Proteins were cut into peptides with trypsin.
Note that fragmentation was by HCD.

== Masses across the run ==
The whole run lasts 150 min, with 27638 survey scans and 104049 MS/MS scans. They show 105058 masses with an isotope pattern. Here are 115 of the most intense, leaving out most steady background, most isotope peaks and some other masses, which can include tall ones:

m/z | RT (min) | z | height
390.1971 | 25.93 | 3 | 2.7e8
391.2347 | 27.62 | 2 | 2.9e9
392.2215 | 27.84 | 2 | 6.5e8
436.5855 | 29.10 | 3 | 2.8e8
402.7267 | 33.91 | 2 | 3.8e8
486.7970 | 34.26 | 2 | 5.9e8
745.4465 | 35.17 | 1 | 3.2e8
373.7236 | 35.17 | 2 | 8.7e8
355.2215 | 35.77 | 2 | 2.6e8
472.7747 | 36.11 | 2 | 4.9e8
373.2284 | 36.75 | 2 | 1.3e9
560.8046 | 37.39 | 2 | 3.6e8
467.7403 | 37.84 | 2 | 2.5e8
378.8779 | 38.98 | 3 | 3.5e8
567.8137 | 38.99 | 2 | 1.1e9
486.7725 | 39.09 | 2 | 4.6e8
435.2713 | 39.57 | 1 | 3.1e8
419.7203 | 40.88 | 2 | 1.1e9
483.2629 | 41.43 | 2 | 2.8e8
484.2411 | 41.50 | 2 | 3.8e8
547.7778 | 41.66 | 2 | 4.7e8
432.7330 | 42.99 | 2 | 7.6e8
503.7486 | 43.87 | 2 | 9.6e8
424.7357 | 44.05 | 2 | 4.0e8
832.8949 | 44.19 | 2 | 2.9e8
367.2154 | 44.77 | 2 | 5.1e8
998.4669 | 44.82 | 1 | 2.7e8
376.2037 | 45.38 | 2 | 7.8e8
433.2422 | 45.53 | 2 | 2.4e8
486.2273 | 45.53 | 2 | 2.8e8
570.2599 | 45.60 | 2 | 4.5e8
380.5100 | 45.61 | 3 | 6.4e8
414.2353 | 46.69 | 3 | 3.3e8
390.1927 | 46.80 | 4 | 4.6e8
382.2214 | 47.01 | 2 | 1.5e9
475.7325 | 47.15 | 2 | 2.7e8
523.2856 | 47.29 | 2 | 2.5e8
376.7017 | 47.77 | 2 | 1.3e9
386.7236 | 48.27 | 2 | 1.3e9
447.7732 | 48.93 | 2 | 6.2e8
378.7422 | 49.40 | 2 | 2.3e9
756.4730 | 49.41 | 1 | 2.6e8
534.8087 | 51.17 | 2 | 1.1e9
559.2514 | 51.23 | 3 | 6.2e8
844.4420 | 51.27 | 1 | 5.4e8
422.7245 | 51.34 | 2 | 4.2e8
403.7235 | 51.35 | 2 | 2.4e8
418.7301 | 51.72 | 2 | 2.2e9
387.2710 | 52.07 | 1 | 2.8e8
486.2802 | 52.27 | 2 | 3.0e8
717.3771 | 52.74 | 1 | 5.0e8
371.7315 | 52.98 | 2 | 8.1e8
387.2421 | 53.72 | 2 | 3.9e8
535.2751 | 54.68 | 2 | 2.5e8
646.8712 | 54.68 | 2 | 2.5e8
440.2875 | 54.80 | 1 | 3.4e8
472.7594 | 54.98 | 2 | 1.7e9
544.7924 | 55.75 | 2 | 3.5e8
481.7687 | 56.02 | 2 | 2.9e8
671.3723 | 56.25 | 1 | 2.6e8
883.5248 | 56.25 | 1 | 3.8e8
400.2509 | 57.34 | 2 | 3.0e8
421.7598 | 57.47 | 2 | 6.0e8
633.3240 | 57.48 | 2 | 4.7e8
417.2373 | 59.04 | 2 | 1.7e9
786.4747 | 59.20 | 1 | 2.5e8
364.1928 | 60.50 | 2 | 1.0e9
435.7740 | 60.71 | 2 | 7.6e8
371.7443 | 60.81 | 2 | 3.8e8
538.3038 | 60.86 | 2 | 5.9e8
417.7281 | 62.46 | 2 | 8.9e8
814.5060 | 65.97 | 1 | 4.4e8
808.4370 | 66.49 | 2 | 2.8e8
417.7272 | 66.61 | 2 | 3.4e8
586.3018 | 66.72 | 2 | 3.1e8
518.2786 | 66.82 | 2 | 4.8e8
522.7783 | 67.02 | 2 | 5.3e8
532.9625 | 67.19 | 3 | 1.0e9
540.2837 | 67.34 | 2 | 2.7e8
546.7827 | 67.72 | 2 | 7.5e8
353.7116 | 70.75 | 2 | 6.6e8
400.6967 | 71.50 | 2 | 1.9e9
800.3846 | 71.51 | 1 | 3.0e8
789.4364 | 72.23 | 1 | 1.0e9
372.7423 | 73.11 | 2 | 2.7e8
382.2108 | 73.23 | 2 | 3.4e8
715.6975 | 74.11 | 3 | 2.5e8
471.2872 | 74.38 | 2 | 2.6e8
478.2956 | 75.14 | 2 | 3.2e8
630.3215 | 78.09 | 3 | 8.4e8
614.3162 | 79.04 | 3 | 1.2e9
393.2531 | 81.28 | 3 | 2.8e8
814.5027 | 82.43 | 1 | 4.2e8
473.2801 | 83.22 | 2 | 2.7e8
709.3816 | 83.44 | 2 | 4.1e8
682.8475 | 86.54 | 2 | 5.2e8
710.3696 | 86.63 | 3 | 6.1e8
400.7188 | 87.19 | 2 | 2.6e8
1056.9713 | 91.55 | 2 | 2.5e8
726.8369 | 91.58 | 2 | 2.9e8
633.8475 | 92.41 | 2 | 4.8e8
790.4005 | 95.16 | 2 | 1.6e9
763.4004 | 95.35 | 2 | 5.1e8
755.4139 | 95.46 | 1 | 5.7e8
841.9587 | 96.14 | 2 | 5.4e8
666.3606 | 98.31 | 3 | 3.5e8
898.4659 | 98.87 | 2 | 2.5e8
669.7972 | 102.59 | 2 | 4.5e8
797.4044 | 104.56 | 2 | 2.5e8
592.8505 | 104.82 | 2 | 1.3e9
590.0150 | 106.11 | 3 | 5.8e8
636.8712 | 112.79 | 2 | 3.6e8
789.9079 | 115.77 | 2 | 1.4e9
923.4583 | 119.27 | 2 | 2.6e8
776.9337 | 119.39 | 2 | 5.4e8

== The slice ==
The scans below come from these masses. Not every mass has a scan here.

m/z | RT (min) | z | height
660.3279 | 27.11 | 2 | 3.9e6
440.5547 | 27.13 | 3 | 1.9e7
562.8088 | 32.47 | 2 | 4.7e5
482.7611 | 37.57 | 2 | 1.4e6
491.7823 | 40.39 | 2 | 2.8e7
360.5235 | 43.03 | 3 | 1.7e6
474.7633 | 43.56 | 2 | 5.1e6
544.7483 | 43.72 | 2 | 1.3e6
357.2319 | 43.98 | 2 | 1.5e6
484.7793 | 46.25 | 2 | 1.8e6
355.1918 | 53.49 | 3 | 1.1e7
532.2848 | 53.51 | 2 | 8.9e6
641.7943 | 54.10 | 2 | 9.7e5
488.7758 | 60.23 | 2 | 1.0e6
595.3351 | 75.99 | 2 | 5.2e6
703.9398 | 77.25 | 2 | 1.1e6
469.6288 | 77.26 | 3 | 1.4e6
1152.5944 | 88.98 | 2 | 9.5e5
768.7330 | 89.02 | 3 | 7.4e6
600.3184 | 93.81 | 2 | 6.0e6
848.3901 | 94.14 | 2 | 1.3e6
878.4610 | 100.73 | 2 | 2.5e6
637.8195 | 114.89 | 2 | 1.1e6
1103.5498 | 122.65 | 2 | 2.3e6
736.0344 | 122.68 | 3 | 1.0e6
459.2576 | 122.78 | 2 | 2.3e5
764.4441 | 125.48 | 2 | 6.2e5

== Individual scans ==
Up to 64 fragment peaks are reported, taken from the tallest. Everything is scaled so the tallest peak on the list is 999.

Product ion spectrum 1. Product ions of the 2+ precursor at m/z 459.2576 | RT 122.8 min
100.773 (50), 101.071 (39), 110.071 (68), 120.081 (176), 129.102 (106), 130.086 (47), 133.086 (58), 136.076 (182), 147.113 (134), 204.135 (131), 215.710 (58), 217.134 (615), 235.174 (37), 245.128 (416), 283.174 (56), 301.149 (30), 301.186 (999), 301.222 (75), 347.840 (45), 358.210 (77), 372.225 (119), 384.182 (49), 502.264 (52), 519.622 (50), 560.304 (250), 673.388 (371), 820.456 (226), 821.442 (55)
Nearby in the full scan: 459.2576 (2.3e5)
Proposed sequence: PFLTSAPGK - 0.99
Annotated peaks: imm. F at 120.081 | y(1)-H2O at 129.102 | y(1)-NH3 at 130.086 | y(1) at 147.113 | y(2) at 204.135 | a(2) at 217.134 | b(2) at 245.128 | y(3)-H2O at 283.174 | y(3) at 301.186 | b(3) at 358.210 | y(4) at 372.225 | y(6) at 560.304 | y(7) at 673.388 | y(8) at 820.456

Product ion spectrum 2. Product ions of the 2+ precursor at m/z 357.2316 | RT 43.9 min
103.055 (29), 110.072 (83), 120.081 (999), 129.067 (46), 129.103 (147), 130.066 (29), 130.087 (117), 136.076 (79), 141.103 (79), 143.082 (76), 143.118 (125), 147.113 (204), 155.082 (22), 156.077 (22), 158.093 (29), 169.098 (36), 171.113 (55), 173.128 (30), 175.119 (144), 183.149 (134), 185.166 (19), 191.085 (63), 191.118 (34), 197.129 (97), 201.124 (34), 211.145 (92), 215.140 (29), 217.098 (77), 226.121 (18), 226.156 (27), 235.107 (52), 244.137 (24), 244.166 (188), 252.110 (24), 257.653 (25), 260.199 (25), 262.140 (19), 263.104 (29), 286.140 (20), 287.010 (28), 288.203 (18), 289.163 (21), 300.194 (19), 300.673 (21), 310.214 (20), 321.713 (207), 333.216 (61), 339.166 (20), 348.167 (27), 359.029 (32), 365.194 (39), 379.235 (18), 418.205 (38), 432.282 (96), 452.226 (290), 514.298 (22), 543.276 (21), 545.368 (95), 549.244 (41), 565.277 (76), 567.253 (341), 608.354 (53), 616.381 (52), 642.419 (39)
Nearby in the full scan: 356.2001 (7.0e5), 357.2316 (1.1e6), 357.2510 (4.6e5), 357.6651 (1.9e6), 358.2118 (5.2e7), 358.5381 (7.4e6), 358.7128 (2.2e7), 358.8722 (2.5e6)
Proposed sequence: APIVSVK - 0.95
Annotated peaks: y(1)-H2O at 129.103 | y(1)-NH3 at 130.087 | a(2) at 141.103 | y(1) at 147.113 | b(2) at 169.098 | y(6)²⁺ at 321.713 | y(3) at 333.216 | y(4) at 432.282 | y(5) at 545.368 | y(6) at 642.419

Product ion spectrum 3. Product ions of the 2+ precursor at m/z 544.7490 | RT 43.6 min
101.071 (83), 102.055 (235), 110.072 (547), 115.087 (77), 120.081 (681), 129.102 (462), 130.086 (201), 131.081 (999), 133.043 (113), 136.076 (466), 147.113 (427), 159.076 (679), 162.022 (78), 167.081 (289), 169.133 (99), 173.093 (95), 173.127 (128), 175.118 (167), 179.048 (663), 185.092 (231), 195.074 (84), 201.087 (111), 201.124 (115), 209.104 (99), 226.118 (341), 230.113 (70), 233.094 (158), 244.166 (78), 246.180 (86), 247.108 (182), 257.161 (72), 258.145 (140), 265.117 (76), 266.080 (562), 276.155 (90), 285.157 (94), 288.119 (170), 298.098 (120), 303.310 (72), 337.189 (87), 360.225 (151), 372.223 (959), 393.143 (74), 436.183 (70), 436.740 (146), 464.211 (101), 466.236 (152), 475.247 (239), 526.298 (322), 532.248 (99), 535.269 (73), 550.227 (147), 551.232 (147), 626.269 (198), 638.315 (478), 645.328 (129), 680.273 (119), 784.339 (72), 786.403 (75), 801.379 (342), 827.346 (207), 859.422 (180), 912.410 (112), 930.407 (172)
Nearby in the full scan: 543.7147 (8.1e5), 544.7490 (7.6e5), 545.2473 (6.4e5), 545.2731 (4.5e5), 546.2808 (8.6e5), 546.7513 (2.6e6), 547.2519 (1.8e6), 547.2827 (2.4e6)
Proposed sequence: SAEYYDNVK - 0.99
Annotated peaks: imm. E at 102.055 | y(1)-H2O at 129.102 | y(1)-NH3 at 130.086 | a(2) at 131.081 | imm. Y at 136.076 | y(1) at 147.113 | b(2) at 159.076 | y(2) at 246.180 | b(3) at 288.119 | y(3) at 360.225 | internal-YDN at 393.143 | y(4) at 475.247 | y(5) at 638.315 | y(6)-NH3 at 784.339 | y(6) at 801.379 | y(7)-H2O at 912.410 | y(7) at 930.407

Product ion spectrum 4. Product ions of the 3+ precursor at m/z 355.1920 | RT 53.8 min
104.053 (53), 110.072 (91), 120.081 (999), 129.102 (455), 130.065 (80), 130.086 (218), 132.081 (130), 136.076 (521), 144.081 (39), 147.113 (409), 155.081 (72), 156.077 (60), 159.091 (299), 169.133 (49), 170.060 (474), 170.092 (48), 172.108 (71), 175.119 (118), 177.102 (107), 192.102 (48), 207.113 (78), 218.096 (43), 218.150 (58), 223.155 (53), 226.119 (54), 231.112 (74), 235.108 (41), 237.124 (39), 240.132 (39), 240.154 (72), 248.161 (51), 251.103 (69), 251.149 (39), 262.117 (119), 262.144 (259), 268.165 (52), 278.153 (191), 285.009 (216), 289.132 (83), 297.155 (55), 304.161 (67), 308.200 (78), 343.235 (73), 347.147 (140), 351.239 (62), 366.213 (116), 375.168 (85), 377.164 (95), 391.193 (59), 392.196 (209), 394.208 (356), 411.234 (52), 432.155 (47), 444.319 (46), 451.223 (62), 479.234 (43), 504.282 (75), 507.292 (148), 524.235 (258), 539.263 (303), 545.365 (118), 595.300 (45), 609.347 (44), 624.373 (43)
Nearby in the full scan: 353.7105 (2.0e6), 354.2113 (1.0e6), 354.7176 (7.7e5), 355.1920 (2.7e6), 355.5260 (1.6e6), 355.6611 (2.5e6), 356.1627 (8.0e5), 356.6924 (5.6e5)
Proposed sequence: EKPGIFNMK - 0.98
Annotated peaks: imm. M at 104.053 | imm. F at 120.081 | y(1)-H2O at 129.102 | y(1)-NH3 at 130.086 | y(1) at 147.113 | b(2)-H2O at 240.132 | internal-PGI at 268.165 | y(2) at 278.153 | y(3)-NH3 at 375.168 | y(3) at 392.196 | b(4)-H2O at 394.208 | b(5)-H2O at 507.292 | y(4) at 539.263

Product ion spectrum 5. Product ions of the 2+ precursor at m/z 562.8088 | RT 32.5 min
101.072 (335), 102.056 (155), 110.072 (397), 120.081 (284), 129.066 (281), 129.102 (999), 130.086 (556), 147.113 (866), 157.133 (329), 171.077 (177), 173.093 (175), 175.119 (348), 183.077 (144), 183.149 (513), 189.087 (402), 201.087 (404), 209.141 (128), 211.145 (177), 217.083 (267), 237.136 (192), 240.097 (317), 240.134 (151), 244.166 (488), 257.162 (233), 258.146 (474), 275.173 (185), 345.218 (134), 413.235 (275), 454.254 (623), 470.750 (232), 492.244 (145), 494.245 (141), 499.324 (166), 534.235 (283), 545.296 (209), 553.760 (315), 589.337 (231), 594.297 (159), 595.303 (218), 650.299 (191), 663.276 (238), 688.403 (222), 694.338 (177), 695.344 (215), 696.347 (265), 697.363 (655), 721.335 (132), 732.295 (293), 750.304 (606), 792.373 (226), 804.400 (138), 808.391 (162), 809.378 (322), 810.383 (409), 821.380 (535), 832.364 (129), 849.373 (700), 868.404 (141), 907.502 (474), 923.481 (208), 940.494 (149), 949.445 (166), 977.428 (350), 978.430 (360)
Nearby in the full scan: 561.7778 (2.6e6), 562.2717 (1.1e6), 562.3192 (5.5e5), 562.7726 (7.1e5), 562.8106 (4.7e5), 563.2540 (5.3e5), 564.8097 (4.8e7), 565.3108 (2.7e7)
Proposed sequence: AIDHVVNSAAK - 0.99
Annotated peaks: imm. H at 110.072 | y(1)-H2O at 129.102 | y(1)-NH3 at 130.086 | y(1) at 147.113 | a(2) at 157.133 | y(8)²⁺ at 413.235 | y(9)²⁺ at 470.750 | y(6) at 589.337 | y(7) at 688.403 | y(9) at 940.494

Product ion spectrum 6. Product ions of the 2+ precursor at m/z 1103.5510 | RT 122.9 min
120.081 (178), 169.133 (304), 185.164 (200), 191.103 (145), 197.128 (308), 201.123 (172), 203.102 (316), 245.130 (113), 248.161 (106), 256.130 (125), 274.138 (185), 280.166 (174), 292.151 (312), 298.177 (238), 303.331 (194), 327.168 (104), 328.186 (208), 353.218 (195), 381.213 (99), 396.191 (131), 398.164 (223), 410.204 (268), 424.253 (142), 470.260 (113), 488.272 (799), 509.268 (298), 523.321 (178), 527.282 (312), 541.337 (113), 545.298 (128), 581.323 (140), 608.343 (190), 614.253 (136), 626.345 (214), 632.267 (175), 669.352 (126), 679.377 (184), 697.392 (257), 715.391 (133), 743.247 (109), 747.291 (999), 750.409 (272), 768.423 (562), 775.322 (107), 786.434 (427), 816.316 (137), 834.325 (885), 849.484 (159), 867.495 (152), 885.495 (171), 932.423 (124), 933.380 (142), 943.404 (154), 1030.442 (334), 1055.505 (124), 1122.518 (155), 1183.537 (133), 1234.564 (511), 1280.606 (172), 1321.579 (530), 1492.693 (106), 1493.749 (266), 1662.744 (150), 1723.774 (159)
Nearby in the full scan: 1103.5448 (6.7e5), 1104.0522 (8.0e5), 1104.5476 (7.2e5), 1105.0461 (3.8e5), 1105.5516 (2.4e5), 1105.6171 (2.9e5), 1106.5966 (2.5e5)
Proposed sequence: TGSVSIVAAVSPAGGDFSDPVTTA - 0.90
Annotated peaks: imm. F at 120.081 | y(2) at 191.103 | internal-SPA at 256.130 | y(3)-H2O at 274.138 | internal-PVT-H2O at 280.166 | y(3) at 292.151 | internal-PVT at 298.177 | b(4)-H2O at 327.168 | y(5)-H2O at 470.260 | y(5) at 488.272 | b(6)-H2O at 527.282 | b(6) at 545.298 | b(7)-H2O at 626.345 | b(8)-H2O at 697.392 | b(8) at 715.391 | b(9)-H2O at 768.423 | b(9) at 786.434 | b(10)-H2O at 867.495 | b(10) at 885.495 | y(13) at 1234.564 | y(14) at 1321.579

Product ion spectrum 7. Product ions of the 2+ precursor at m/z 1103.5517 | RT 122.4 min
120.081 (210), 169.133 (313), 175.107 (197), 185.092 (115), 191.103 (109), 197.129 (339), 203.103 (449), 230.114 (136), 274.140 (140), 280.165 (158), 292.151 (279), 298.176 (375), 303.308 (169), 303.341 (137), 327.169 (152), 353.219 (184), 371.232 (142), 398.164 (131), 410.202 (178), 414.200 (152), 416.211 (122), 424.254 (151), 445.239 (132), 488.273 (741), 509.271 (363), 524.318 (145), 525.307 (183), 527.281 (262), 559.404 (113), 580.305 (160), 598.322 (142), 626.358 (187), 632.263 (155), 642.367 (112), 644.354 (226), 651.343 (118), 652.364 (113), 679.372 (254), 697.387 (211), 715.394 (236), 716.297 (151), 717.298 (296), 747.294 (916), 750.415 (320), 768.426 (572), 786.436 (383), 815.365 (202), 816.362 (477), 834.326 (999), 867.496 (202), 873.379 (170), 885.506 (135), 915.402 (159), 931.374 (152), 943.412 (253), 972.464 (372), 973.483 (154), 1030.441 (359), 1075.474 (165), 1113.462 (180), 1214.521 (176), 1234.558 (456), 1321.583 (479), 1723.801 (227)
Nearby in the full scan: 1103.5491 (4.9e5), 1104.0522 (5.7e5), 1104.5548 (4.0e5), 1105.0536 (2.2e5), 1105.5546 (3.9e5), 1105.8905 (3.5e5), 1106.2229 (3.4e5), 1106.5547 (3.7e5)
Same precursor as scan 6. Recurring here: that scan's b(8), b(9), b(10), y(2), y(3), y(5), y(13) and y(14).
Proposed sequence: TGSVSIVAAVSPAGGDFSDPVTTA - 0.90
Annotated peaks: imm. F at 120.081 | y(2) at 191.103 | y(3)-H2O at 274.140 | internal-PVT-H2O at 280.165 | y(3) at 292.151 | internal-PVT at 298.176 | b(4)-H2O at 327.169 | internal-SIVA at 371.232 | internal-PAGGD at 398.164 | b(5)-H2O at 414.200 | y(5) at 488.273 | b(6)-H2O at 527.281 | b(7)-H2O at 626.358 | b(7) at 644.354 | b(8)-H2O at 697.387 | b(8) at 715.394 | b(9)-H2O at 768.426 | b(9) at 786.436 | b(10)-H2O at 867.496 | b(10) at 885.506 | y(13) at 1234.558 | y(14) at 1321.583

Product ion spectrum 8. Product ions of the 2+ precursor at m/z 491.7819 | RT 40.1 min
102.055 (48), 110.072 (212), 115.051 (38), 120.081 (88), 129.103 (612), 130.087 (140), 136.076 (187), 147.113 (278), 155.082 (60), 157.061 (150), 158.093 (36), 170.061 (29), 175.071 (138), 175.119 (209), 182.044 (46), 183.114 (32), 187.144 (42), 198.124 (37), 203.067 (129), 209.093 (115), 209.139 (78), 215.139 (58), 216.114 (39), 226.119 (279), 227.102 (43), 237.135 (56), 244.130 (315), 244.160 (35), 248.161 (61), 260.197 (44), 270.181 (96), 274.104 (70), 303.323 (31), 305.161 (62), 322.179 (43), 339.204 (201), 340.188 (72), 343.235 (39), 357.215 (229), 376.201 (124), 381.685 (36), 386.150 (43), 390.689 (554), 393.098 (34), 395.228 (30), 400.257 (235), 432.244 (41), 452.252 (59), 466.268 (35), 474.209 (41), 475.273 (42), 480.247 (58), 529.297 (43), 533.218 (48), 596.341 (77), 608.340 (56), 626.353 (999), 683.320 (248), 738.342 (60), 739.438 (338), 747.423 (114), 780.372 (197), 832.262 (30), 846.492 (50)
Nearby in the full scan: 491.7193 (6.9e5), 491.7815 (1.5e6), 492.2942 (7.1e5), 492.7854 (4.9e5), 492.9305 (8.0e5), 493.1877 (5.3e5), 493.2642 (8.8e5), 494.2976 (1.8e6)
Proposed sequence: DKLPEGPVK - 0.99
Annotated peaks: imm. E at 102.055 | y(1)-H2O at 129.103 | y(1)-NH3 at 130.087 | y(1) at 147.113 | internal-GP at 155.082 | b(2)-H2O at 226.119 | b(2)-NH3 at 227.102 | b(2) at 244.130 | b(3)-H2O at 339.204 | b(3)-NH3 at 340.188 | y(3) at 343.235 | b(3) at 357.215 | y(4) at 400.257 | internal-PEGPV at 480.247 | y(5) at 529.297 | y(6)-H2O at 608.340 | y(6) at 626.353 | y(7) at 739.438

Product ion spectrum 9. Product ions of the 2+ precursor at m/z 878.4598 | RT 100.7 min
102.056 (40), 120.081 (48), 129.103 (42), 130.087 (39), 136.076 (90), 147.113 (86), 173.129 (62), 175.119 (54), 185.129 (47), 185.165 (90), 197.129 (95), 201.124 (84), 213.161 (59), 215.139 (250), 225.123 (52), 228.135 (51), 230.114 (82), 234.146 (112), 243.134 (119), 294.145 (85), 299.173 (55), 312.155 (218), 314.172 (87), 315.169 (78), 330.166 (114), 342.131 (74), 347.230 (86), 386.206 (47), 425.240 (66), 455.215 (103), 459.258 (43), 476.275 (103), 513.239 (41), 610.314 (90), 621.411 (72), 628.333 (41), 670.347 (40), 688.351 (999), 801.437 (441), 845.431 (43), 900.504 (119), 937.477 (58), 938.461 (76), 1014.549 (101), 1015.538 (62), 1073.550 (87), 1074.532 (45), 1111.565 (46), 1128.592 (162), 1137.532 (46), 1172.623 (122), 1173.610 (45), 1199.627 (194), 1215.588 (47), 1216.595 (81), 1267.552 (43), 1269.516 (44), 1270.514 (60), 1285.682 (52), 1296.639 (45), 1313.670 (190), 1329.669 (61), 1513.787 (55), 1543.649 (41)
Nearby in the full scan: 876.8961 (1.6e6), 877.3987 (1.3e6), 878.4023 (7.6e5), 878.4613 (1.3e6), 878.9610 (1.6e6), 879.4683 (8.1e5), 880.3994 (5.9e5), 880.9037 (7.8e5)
Proposed sequence: EISLNANNVLPDELSK - 0.99
Annotated peaks: a(1) at 102.056 | y(1)-H2O at 129.103 | y(1)-NH3 at 130.087 | y(1) at 147.113 | internal-IS-CO at 173.129 | internal-VL-CO at 185.165 | internal-IS at 201.124 | internal-VL at 213.161 | a(2) at 215.139 | b(2)-H2O at 225.123 | internal-LN at 228.135 | y(2) at 234.146 | b(2) at 243.134 | internal-LNA at 299.173 | b(3)-H2O at 312.155 | internal-SLN at 315.169 | b(3) at 330.166 | internal-PDE at 342.131 | y(3) at 347.230 | internal-SLNA at 386.206 | b(4)-H2O at 425.240 | internal-LPDE at 455.215 | y(4) at 476.275 | b(6) at 628.333 | y(6)-H2O at 670.347 | y(6) at 688.351 | y(7) at 801.437 | y(8) at 900.504 | b(9)-H2O at 937.477 | b(9)-NH3 at 938.461 | y(9) at 1014.549 | y(10)-NH3 at 1111.565 | y(10) at 1128.592 | y(11) at 1199.627 | y(12)-NH3 at 1296.639 | y(12) at 1313.670 | y(14) at 1513.787

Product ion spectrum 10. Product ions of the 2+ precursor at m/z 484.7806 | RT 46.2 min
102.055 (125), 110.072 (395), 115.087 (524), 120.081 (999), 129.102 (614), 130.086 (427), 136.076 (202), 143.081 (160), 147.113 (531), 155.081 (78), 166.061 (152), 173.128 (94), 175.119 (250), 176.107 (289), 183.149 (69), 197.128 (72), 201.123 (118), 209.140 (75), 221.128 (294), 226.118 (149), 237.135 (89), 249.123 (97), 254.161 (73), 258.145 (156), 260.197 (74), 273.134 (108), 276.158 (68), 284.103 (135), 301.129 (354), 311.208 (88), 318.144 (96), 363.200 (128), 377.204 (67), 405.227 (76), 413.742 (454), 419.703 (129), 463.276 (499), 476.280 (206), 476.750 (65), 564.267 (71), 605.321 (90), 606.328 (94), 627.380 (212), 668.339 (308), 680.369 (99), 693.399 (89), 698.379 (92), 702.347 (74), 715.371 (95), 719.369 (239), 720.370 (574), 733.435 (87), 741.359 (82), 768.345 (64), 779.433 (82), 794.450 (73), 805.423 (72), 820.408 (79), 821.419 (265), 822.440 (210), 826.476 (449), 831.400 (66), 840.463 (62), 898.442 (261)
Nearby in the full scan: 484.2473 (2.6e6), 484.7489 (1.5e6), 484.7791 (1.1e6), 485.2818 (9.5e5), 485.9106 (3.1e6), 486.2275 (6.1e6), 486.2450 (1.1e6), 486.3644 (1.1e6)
Proposed sequence: [Carbamyl]-VPRPVTEK - 0.90
Annotated peaks: imm. E at 102.055 | a(1) at 115.087 | y(1)-H2O at 129.102 | y(1)-NH3 at 130.086 | b(1) at 143.081 | y(1) at 147.113 | y(2)-H2O at 258.145 | y(2) at 276.158 | y(3) at 377.204 | y(7)-NH3²⁺ at 405.227 | y(7)²⁺ at 413.742 | y(4) at 476.280 | internal-PRPVTE at 680.369 | b(6) at 693.399 | a(7) at 794.450 | b(7)-NH3 at 805.423 | b(7) at 822.440 | y(7) at 826.476

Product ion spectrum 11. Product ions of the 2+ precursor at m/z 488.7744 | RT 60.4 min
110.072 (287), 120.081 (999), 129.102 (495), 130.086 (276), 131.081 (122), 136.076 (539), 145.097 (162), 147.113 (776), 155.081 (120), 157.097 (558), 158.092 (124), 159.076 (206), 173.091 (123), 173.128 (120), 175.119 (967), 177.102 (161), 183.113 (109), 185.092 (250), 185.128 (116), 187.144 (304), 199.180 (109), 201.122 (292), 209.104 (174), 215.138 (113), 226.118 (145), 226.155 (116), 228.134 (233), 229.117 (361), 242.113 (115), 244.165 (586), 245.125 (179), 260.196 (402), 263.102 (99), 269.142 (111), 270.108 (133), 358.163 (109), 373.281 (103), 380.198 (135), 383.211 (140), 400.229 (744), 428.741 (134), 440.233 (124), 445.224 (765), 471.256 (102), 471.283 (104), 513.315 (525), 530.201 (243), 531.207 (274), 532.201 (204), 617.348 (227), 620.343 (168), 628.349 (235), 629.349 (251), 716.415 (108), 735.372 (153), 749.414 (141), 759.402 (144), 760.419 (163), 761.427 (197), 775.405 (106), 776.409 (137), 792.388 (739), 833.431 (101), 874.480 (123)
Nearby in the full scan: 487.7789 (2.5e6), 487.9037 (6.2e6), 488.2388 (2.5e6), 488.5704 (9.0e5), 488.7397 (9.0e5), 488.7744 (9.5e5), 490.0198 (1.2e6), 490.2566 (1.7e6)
Proposed sequence: TGTVDEIIK via the M+1 peak - 0.99
Annotated peaks: y(1)-H2O at 129.102 | y(1)-NH3 at 130.086 | a(2) at 131.081 | y(1) at 147.113 | b(2) at 159.076 | b(3)-H2O at 242.113 | y(2) at 260.196 | internal-DEI at 358.163 | y(3) at 373.281 | y(7)-H2O²⁺ at 400.229 | y(8)-H2O²⁺ at 428.741 | y(5) at 617.348 | y(6) at 716.415 | y(8) at 874.480

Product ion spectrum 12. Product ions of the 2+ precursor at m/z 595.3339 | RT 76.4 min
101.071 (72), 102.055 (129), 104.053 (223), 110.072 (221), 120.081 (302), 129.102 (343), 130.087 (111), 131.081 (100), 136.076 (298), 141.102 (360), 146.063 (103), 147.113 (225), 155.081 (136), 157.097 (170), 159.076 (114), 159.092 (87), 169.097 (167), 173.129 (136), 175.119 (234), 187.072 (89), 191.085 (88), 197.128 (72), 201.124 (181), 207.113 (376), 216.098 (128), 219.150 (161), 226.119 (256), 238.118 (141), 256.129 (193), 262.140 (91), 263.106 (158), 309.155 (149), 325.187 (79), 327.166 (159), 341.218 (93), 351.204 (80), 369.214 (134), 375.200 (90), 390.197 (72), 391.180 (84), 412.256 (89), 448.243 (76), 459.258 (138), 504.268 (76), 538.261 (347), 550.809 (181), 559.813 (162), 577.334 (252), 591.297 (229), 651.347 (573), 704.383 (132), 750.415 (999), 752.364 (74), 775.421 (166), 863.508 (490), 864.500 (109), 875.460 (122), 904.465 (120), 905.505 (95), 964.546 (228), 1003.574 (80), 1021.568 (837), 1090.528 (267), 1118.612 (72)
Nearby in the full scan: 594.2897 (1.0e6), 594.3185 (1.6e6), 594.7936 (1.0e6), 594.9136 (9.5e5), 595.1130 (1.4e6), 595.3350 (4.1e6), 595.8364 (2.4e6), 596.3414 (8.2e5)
Proposed sequence: APGTIVLYAER - 0.99
Annotated peaks: imm. E at 102.055 | internal-GT-CO at 131.081 | imm. Y at 136.076 | a(2) at 141.102 | internal-PG at 155.081 | internal-GT at 159.076 | b(2) at 169.097 | y(1) at 175.119 | b(3) at 226.119 | internal-PGT-H2O at 238.118 | internal-PGT at 256.129 | b(4)-H2O at 309.155 | b(4) at 327.166 | internal-PGTI at 369.214 | y(3) at 375.200 | y(4) at 538.261 | y(10)-H2O²⁺ at 550.809 | y(10)²⁺ at 559.813 | y(5) at 651.347 | y(6) at 750.415 | y(8) at 964.546 | y(9) at 1021.568 | y(10) at 1118.612

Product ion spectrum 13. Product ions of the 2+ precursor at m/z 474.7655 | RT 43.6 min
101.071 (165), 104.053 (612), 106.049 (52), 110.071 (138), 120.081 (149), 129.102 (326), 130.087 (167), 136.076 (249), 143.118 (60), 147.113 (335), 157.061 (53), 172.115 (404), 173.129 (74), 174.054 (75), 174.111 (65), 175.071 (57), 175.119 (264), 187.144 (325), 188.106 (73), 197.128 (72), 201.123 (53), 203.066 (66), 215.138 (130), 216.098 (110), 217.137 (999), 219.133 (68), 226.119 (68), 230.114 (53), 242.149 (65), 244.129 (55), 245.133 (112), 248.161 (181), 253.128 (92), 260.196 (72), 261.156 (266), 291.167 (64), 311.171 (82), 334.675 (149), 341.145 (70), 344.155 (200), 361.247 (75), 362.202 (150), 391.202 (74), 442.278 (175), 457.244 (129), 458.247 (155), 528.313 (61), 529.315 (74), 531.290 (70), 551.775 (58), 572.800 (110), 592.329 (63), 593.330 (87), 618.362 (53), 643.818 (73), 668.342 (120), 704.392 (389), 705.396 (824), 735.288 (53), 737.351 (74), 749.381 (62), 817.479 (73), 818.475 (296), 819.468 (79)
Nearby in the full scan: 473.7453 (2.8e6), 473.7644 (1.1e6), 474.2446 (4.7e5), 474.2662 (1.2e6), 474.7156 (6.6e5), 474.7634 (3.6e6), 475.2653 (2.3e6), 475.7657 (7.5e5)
Proposed sequence: MLSQQITK - 0.98
Annotated peaks: imm. Q at 101.071 | imm. M at 104.053 | y(1)-H2O at 129.102 | y(1)-NH3 at 130.087 | y(1) at 147.113 | a(2) at 217.137 | b(2) at 245.133 | y(2) at 248.161 | internal-SQQ at 344.155 | y(3) at 361.247 | internal-LSQQ at 457.244 | y(6) at 704.392 | y(7) at 817.479

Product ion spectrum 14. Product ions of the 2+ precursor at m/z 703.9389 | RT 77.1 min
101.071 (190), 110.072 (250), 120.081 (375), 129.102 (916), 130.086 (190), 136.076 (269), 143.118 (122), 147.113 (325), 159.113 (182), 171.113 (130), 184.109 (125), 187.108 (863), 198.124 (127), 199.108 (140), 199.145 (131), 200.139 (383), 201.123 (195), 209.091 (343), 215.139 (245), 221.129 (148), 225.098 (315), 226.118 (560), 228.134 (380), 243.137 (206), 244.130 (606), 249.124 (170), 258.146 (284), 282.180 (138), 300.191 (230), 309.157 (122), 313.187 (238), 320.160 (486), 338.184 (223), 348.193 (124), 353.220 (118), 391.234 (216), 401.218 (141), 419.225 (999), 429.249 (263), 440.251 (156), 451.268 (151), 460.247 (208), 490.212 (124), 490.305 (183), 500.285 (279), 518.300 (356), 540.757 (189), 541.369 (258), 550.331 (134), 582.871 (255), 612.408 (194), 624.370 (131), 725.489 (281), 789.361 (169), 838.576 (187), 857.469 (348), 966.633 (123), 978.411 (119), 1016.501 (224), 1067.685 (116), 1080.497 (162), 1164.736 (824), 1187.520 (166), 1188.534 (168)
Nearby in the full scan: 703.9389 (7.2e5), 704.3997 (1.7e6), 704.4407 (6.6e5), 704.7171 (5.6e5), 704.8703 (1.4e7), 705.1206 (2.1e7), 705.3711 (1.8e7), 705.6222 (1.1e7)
Proposed sequence: NKPTQIIAPLLAK - 0.99
Annotated peaks: imm. Q at 101.071 | y(1)-H2O at 129.102 | y(1)-NH3 at 130.086 | y(1) at 147.113 | y(2)-H2O at 200.139 | y(2)-NH3 at 201.123 | b(2)-NH3 at 226.118 | internal-IAP at 282.180 | internal-PTQI at 440.251 | y(5) at 541.369 | y(11)²⁺ at 582.871 | y(6) at 612.408 | internal-PTQIIA at 624.370 | y(7) at 725.489 | y(8) at 838.576 | y(9) at 966.633 | y(10) at 1067.685 | y(11) at 1164.736

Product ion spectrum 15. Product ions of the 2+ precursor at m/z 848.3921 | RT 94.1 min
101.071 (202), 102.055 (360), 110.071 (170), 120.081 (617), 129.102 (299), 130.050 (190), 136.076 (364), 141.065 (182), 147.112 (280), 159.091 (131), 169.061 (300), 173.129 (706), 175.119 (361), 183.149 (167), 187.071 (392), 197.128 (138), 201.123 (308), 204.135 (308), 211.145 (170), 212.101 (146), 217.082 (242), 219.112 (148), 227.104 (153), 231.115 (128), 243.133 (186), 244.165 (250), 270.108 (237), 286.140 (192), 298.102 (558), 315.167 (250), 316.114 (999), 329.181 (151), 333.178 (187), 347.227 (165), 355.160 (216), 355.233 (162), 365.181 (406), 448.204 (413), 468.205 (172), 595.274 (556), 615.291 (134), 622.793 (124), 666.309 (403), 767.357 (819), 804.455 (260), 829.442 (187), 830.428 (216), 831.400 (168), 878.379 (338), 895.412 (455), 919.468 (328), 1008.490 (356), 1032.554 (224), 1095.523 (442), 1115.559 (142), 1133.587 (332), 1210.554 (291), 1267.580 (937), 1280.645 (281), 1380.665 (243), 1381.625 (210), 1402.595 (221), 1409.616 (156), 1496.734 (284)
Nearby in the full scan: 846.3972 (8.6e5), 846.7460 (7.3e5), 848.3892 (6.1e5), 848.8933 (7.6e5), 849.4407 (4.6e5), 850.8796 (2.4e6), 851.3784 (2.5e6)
Proposed sequence: EGELGDSLQTAFDEGK - 0.99
Annotated peaks: imm. Q at 101.071 | a(1) at 102.055 | imm. F at 120.081 | y(1)-H2O at 129.102 | y(1) at 147.112 | b(2)-H2O at 169.061 | internal-SL-CO at 173.129 | b(2) at 187.071 | internal-SL at 201.123 | y(2) at 204.135 | internal-AF at 219.112 | internal-EL at 243.133 | internal-LGD at 286.140 | b(3)-H2O at 298.102 | y(3)-H2O at 315.167 | b(3) at 316.114 | internal-SLQ at 329.181 | y(3) at 333.178 | y(4) at 448.204 | b(5)-H2O at 468.205 | y(5) at 595.274 | y(6) at 666.309 | y(7) at 767.357 | y(8)-NH3 at 878.379 | y(8) at 895.412 | y(9) at 1008.490 | y(10) at 1095.523 | y(11) at 1210.554 | y(12) at 1267.580 | y(13) at 1380.665

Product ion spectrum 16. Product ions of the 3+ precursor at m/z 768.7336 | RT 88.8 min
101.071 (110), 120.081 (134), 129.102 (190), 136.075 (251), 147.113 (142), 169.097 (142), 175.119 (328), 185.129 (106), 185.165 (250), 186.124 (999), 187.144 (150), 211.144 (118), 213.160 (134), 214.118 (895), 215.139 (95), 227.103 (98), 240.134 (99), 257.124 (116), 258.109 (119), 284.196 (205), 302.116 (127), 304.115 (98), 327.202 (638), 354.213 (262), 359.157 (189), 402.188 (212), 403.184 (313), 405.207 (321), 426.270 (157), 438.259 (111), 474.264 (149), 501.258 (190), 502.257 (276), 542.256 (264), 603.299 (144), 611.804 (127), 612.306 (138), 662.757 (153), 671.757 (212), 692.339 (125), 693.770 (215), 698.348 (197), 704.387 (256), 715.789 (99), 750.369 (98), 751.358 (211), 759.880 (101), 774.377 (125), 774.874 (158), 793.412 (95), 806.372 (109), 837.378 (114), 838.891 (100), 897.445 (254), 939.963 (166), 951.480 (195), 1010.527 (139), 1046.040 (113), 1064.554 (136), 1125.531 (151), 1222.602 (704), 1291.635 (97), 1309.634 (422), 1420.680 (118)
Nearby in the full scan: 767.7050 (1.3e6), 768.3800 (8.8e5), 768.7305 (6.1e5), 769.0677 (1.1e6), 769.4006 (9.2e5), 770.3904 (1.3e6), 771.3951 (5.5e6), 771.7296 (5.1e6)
Proposed sequence: NVLVAIEQQSPDIAQGVHEEK - 0.99
Annotated peaks: imm. Q at 101.071 | y(1)-H2O at 129.102 | y(1) at 147.113 | internal-AI at 185.129 | internal-VL-CO at 185.165 | a(2) at 186.124 | internal-VL at 213.160 | b(2) at 214.118 | internal-QQ at 257.124 | internal-EQ at 258.109 | internal-LVA at 284.196 | b(3) at 327.202 | b(4) at 426.270 | y(4) at 542.256 | y(11)-NH3²⁺ at 603.299 | y(11)²⁺ at 611.804 | y(11)²⁺ iso1 at 612.306 | y(6) at 698.348 | y(14)-H2O²⁺ at 774.377 | y(14)-NH3²⁺ at 774.874 | y(15)-H2O²⁺ at 838.891 | y(8) at 897.445 | y(17)²⁺ at 939.963 | y(9) at 1010.527 | y(19)²⁺ at 1046.040 | y(11) at 1222.602 | y(12)-H2O at 1291.635 | y(12) at 1309.634 | y(13)-NH3 at 1420.680

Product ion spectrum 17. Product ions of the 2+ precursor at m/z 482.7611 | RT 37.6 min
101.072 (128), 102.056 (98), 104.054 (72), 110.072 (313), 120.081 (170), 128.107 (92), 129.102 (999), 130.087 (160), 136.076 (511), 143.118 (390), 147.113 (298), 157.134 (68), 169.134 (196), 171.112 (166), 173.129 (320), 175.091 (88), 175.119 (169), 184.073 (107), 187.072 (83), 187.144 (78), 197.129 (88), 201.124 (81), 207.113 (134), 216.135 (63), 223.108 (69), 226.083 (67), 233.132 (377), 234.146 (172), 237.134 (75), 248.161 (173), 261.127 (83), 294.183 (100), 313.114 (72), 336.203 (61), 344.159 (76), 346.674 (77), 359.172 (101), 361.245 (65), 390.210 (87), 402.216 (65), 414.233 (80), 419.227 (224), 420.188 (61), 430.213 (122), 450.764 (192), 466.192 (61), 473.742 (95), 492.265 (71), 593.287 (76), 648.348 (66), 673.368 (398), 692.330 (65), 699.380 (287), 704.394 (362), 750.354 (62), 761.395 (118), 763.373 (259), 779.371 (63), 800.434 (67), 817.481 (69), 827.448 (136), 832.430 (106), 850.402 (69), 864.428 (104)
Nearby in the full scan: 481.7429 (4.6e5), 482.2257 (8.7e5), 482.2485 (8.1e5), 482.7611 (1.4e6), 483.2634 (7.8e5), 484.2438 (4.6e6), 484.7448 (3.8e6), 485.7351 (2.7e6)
Against scan 13, the neutral mass is about 15.99 Da heavier. Recurring here: scan 13's y(1), y(2), y(3), y(6) and y(7). Moved by the same mass: that scan's b(2) to 261.127.
Proposed sequence: M[Oxidation]LSQQITK - 0.99
Annotated peaks: imm. Q at 101.072 | imm. M at 104.054 | y(1)-H2O at 129.102 | y(1)-NH3 at 130.087 | y(1) at 147.113 | b(2)-CH4SO at 197.129 | a(2) at 233.132 | y(2) at 248.161 | b(2) at 261.127 | y(3) at 361.245 | precursor-CH4SO²⁺ at 450.764 | y(6) at 704.394 | y(7) at 817.481

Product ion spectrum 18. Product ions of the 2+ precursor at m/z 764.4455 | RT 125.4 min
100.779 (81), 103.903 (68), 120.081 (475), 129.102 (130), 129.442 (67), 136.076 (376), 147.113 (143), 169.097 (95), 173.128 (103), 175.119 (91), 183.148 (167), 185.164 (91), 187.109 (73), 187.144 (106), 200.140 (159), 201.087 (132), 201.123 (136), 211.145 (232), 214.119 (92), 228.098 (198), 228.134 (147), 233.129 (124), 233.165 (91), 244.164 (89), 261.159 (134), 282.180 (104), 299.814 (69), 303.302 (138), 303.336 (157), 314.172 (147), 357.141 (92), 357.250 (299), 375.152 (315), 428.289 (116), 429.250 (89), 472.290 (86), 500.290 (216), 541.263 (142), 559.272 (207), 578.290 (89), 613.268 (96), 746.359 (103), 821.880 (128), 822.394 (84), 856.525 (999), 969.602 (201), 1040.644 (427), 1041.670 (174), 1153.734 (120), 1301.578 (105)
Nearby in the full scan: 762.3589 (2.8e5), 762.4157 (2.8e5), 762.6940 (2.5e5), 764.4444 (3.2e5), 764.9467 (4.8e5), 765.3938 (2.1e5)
Proposed sequence: SSAEIAIPALFAPLK - 0.99
Annotated peaks: imm. F at 120.081 | y(1)-H2O at 129.102 | y(1) at 147.113 | internal-PA at 169.097 | internal-IP-CO at 183.148 | internal-AE at 201.087 | internal-IP at 211.145 | b(3)-H2O at 228.098 | internal-LF-CO at 233.165 | internal-LF at 261.159 | internal-AIP at 282.180 | internal-AEI at 314.172 | b(4)-H2O at 357.141 | y(3) at 357.250 | b(4) at 375.152 | y(4) at 428.289 | internal-PALF at 429.250 | internal-PALFA at 500.290 | b(6)-H2O at 541.263 | b(6) at 559.272 | y(8) at 856.525 | y(9) at 969.602 | y(10) at 1040.644 | y(11) at 1153.734

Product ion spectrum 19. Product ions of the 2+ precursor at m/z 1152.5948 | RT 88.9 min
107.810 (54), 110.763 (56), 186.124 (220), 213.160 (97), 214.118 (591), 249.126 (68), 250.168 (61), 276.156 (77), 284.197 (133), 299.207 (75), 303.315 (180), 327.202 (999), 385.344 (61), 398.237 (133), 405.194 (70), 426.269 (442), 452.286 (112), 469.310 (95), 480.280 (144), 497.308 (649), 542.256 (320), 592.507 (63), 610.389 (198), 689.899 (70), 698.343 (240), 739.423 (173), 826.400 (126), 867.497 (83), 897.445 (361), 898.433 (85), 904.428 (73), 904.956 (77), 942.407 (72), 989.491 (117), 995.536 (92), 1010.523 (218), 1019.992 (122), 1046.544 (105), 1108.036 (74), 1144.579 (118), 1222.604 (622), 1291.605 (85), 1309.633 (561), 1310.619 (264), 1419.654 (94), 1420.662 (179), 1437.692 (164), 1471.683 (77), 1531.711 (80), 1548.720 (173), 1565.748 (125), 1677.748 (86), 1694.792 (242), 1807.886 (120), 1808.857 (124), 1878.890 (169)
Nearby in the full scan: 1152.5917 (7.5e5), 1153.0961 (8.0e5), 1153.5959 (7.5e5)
Same neutral mass as scan 16, at another charge and at about the same time. Recurring here: scan 16's b(3), b(4), y(4), y(6), y(8), y(9), y(11) and y(12).
Proposed sequence: NVLVAIEQQSPDIAQGVHEEK - 0.99
Annotated peaks: a(2) at 186.124 | internal-VL at 213.160 | b(2) at 214.118 | y(2) at 276.156 | internal-LVA at 284.197 | a(3) at 299.207 | b(3) at 327.202 | y(3) at 405.194 | b(4) at 426.269 | a(5) at 469.310 | b(5)-NH3 at 480.280 | b(5) at 497.308 | y(4) at 542.256 | b(6) at 610.389 | y(6) at 698.343 | b(7) at 739.423 | y(7) at 826.400 | b(8) at 867.497 | y(8) at 897.445 | y(16)²⁺ at 904.428 | y(18)²⁺ at 989.491 | b(9) at 995.536 | y(9) at 1010.523 | y(11) at 1222.604 | y(12)-H2O at 1291.605 | y(12) at 1309.633 | y(13)-NH3 at 1420.662 | y(13) at 1437.692 | y(14)-NH3 at 1548.720 | y(14) at 1565.748 | y(15)-NH3 at 1677.748 | y(15) at 1694.792 | y(16) at 1807.886 | y(17) at 1878.890

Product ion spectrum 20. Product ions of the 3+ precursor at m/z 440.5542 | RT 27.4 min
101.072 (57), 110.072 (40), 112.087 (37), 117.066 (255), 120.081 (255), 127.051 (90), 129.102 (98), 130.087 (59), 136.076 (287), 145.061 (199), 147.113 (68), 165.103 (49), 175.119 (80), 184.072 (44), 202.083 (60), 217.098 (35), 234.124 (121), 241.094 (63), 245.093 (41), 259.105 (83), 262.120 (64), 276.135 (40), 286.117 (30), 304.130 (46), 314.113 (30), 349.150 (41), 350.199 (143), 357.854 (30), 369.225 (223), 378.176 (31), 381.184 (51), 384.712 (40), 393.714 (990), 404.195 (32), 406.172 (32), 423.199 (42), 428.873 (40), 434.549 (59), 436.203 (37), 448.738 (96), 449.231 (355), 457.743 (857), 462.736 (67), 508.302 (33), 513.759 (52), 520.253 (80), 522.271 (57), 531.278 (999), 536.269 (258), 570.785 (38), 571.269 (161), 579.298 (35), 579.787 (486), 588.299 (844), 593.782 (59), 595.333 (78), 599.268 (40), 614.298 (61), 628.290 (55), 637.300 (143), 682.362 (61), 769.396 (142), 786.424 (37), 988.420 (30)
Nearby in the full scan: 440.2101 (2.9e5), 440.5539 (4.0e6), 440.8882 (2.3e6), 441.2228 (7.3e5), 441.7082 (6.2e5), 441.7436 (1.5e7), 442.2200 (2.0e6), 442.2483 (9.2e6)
Proposed sequence: GSNFQSSSRPPR - 0.99
Annotated peaks: imm. Q at 101.072 | imm. R-NH3 at 112.087 | a(2) at 117.066 | imm. F at 120.081 | b(2)-H2O at 127.051 | b(2) at 145.061 | y(1) at 175.119 | internal-SN-H2O at 184.072 | internal-SN at 202.083 | internal-NF-CO at 234.124 | b(3)-H2O at 241.094 | b(3) at 259.105 | internal-NF at 262.120 | internal-FQ at 276.135 | internal-SNF at 349.150 | y(6)²⁺ at 350.199 | y(3) at 369.225 | a(4) at 378.176 | y(7)-H2O²⁺ at 384.712 | y(7)²⁺ at 393.714 | b(4) at 406.172 | precursor-H2O³⁺ at 434.549 | y(8)-H2O²⁺ at 448.738 | y(8)-NH3²⁺ at 449.231 | y(8)²⁺ at 457.743 | y(4)-NH3 at 508.302 | y(9)-H2O²⁺ at 522.271 | y(9)²⁺ at 531.278 | y(10)-H2O²⁺ at 579.298 | y(10)-NH3²⁺ at 579.787 | y(10)²⁺ at 588.299 | y(5)-NH3 at 595.333 | y(6)-NH3 at 682.362 | y(7)-NH3 at 769.396 | y(7) at 786.424

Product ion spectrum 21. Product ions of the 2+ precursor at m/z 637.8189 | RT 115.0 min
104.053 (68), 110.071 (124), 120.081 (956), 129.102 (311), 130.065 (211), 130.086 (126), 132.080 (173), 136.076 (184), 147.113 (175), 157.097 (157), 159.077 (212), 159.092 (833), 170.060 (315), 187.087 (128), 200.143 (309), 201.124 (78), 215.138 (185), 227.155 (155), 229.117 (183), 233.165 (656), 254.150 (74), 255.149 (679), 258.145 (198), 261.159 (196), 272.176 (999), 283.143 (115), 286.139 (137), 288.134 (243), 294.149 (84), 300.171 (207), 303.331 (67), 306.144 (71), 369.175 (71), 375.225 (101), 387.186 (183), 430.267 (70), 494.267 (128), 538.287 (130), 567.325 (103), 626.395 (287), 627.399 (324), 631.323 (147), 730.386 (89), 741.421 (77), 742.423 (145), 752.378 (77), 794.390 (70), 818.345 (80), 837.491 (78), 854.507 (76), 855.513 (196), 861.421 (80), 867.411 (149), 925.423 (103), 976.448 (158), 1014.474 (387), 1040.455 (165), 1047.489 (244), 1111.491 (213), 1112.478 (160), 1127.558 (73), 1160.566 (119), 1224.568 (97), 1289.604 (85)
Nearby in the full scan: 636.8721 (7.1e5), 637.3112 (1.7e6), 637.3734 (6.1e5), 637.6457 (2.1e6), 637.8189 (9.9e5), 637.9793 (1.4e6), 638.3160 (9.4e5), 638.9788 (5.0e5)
Proposed sequence: FLFDDVYLDK - 0.99
Annotated peaks: imm. F at 120.081 | y(1)-H2O at 129.102 | y(1)-NH3 at 130.086 | imm. Y at 136.076 | y(1) at 147.113 | a(2) at 233.165 | b(2) at 261.159 | y(3) at 375.225 | y(4) at 538.287 | y(6) at 752.378 | y(7) at 867.411 | y(8) at 1014.474 | y(9) at 1127.558

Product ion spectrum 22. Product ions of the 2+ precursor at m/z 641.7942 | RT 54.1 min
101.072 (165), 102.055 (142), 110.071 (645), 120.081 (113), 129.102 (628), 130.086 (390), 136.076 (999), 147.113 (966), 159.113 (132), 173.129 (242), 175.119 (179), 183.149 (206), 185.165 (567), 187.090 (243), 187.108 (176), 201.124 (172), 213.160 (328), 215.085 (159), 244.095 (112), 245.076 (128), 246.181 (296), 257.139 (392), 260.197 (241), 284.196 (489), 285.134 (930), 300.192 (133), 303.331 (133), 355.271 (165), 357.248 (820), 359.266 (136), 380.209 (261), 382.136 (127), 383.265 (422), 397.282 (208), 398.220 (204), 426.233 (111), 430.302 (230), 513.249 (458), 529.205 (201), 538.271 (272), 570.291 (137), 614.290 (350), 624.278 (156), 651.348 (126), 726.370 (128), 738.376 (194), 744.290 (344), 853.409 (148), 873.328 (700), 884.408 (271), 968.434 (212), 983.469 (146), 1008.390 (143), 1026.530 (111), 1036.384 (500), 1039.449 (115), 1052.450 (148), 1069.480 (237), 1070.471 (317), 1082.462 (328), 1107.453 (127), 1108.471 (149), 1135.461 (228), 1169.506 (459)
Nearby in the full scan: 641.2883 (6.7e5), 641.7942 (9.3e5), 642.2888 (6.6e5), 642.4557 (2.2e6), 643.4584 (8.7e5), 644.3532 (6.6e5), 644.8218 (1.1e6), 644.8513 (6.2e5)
Proposed sequence: ISNDDSLYAER - 0.90
Annotated peaks: imm. E at 102.055 | imm. Y at 136.076 | a(2) at 173.129 | y(1) at 175.119 | b(2) at 201.124 | y(4) at 538.271 | y(5) at 651.348 | y(6) at 738.376 | y(7) at 853.409 | y(8) at 968.434 | y(9) at 1082.462 | b(10) at 1108.471 | y(10) at 1169.506

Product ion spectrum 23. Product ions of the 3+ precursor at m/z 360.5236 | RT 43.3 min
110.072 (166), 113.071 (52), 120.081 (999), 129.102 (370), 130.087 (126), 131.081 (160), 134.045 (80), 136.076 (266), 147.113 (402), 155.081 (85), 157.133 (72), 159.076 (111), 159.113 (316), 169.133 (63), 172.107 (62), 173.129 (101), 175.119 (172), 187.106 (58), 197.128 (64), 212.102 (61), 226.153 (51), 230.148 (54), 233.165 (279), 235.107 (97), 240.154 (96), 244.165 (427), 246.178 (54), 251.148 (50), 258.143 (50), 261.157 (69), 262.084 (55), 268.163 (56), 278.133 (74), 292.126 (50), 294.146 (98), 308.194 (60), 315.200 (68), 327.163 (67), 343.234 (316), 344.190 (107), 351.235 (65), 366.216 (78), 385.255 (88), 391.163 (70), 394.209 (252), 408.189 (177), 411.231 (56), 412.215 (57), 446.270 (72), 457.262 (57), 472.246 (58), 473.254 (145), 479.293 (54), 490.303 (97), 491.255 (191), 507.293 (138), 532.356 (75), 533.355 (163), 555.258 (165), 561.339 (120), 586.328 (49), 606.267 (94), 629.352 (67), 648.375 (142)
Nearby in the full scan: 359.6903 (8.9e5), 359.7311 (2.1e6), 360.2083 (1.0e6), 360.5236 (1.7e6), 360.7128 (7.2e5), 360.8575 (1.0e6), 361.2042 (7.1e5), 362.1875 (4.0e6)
Compared with scan 4, the neutral mass is about 15.99 Da heavier. The peaks in common include that scan's y(1). Shifted by that mass: scan 4's y(2) to 294.146, y(3) to 408.189, y(4) to 555.258.
Proposed sequence: EKPGIFNM[Oxidation]K - 0.99
Annotated peaks: imm. F at 120.081 | y(1)-H2O at 129.102 | y(1)-NH3 at 130.087 | y(1) at 147.113 | a(2) at 230.148 | b(2) at 258.143 | internal-PGI at 268.163 | y(4)²⁺ at 278.133 | y(2) at 294.146 | y(3)-CH4SO at 344.190 | y(3)-NH3 at 391.163 | b(4)-H2O at 394.209 | y(3) at 408.189 | b(4) at 412.215 | y(4)-CH4SO at 491.255 | b(5)-H2O at 507.293 | y(4) at 555.258

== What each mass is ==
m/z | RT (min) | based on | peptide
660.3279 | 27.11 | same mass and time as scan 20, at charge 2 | GSNFQSSSRPPR
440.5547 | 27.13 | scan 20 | GSNFQSSSRPPR
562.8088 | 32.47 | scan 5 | AIDHVVNSAAK
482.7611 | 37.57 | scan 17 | M[Oxidation]LSQQITK
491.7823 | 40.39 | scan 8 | DKLPEGPVK
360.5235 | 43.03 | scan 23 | EKPGIFNM[Oxidation]K
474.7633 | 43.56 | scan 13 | MLSQQITK
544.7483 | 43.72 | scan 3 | SAEYYDNVK
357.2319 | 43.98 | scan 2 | APIVSVK
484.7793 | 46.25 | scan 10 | [Carbamyl]-VPRPVTEK
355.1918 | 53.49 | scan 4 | EKPGIFNMK
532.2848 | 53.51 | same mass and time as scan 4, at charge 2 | EKPGIFNMK
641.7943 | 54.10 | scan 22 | ISNDDSLYAER
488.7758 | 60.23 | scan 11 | TGTVDEIIK via the M+1 peak
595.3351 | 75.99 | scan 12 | APGTIVLYAER
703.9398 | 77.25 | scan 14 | NKPTQIIAPLLAK
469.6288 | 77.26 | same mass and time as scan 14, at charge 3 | NKPTQIIAPLLAK
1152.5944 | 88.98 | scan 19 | NVLVAIEQQSPDIAQGVHEEK
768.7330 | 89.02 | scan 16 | NVLVAIEQQSPDIAQGVHEEK
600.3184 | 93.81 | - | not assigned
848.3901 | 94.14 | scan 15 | EGELGDSLQTAFDEGK
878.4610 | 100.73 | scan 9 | EISLNANNVLPDELSK
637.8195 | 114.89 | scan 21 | FLFDDVYLDK
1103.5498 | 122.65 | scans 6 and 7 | TGSVSIVAAVSPAGGDFSDPVTTA
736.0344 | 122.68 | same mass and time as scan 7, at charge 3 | TGSVSIVAAVSPAGGDFSDPVTTA
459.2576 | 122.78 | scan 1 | PFLTSAPGK
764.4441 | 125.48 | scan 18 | SSAEIAIPALFAPLK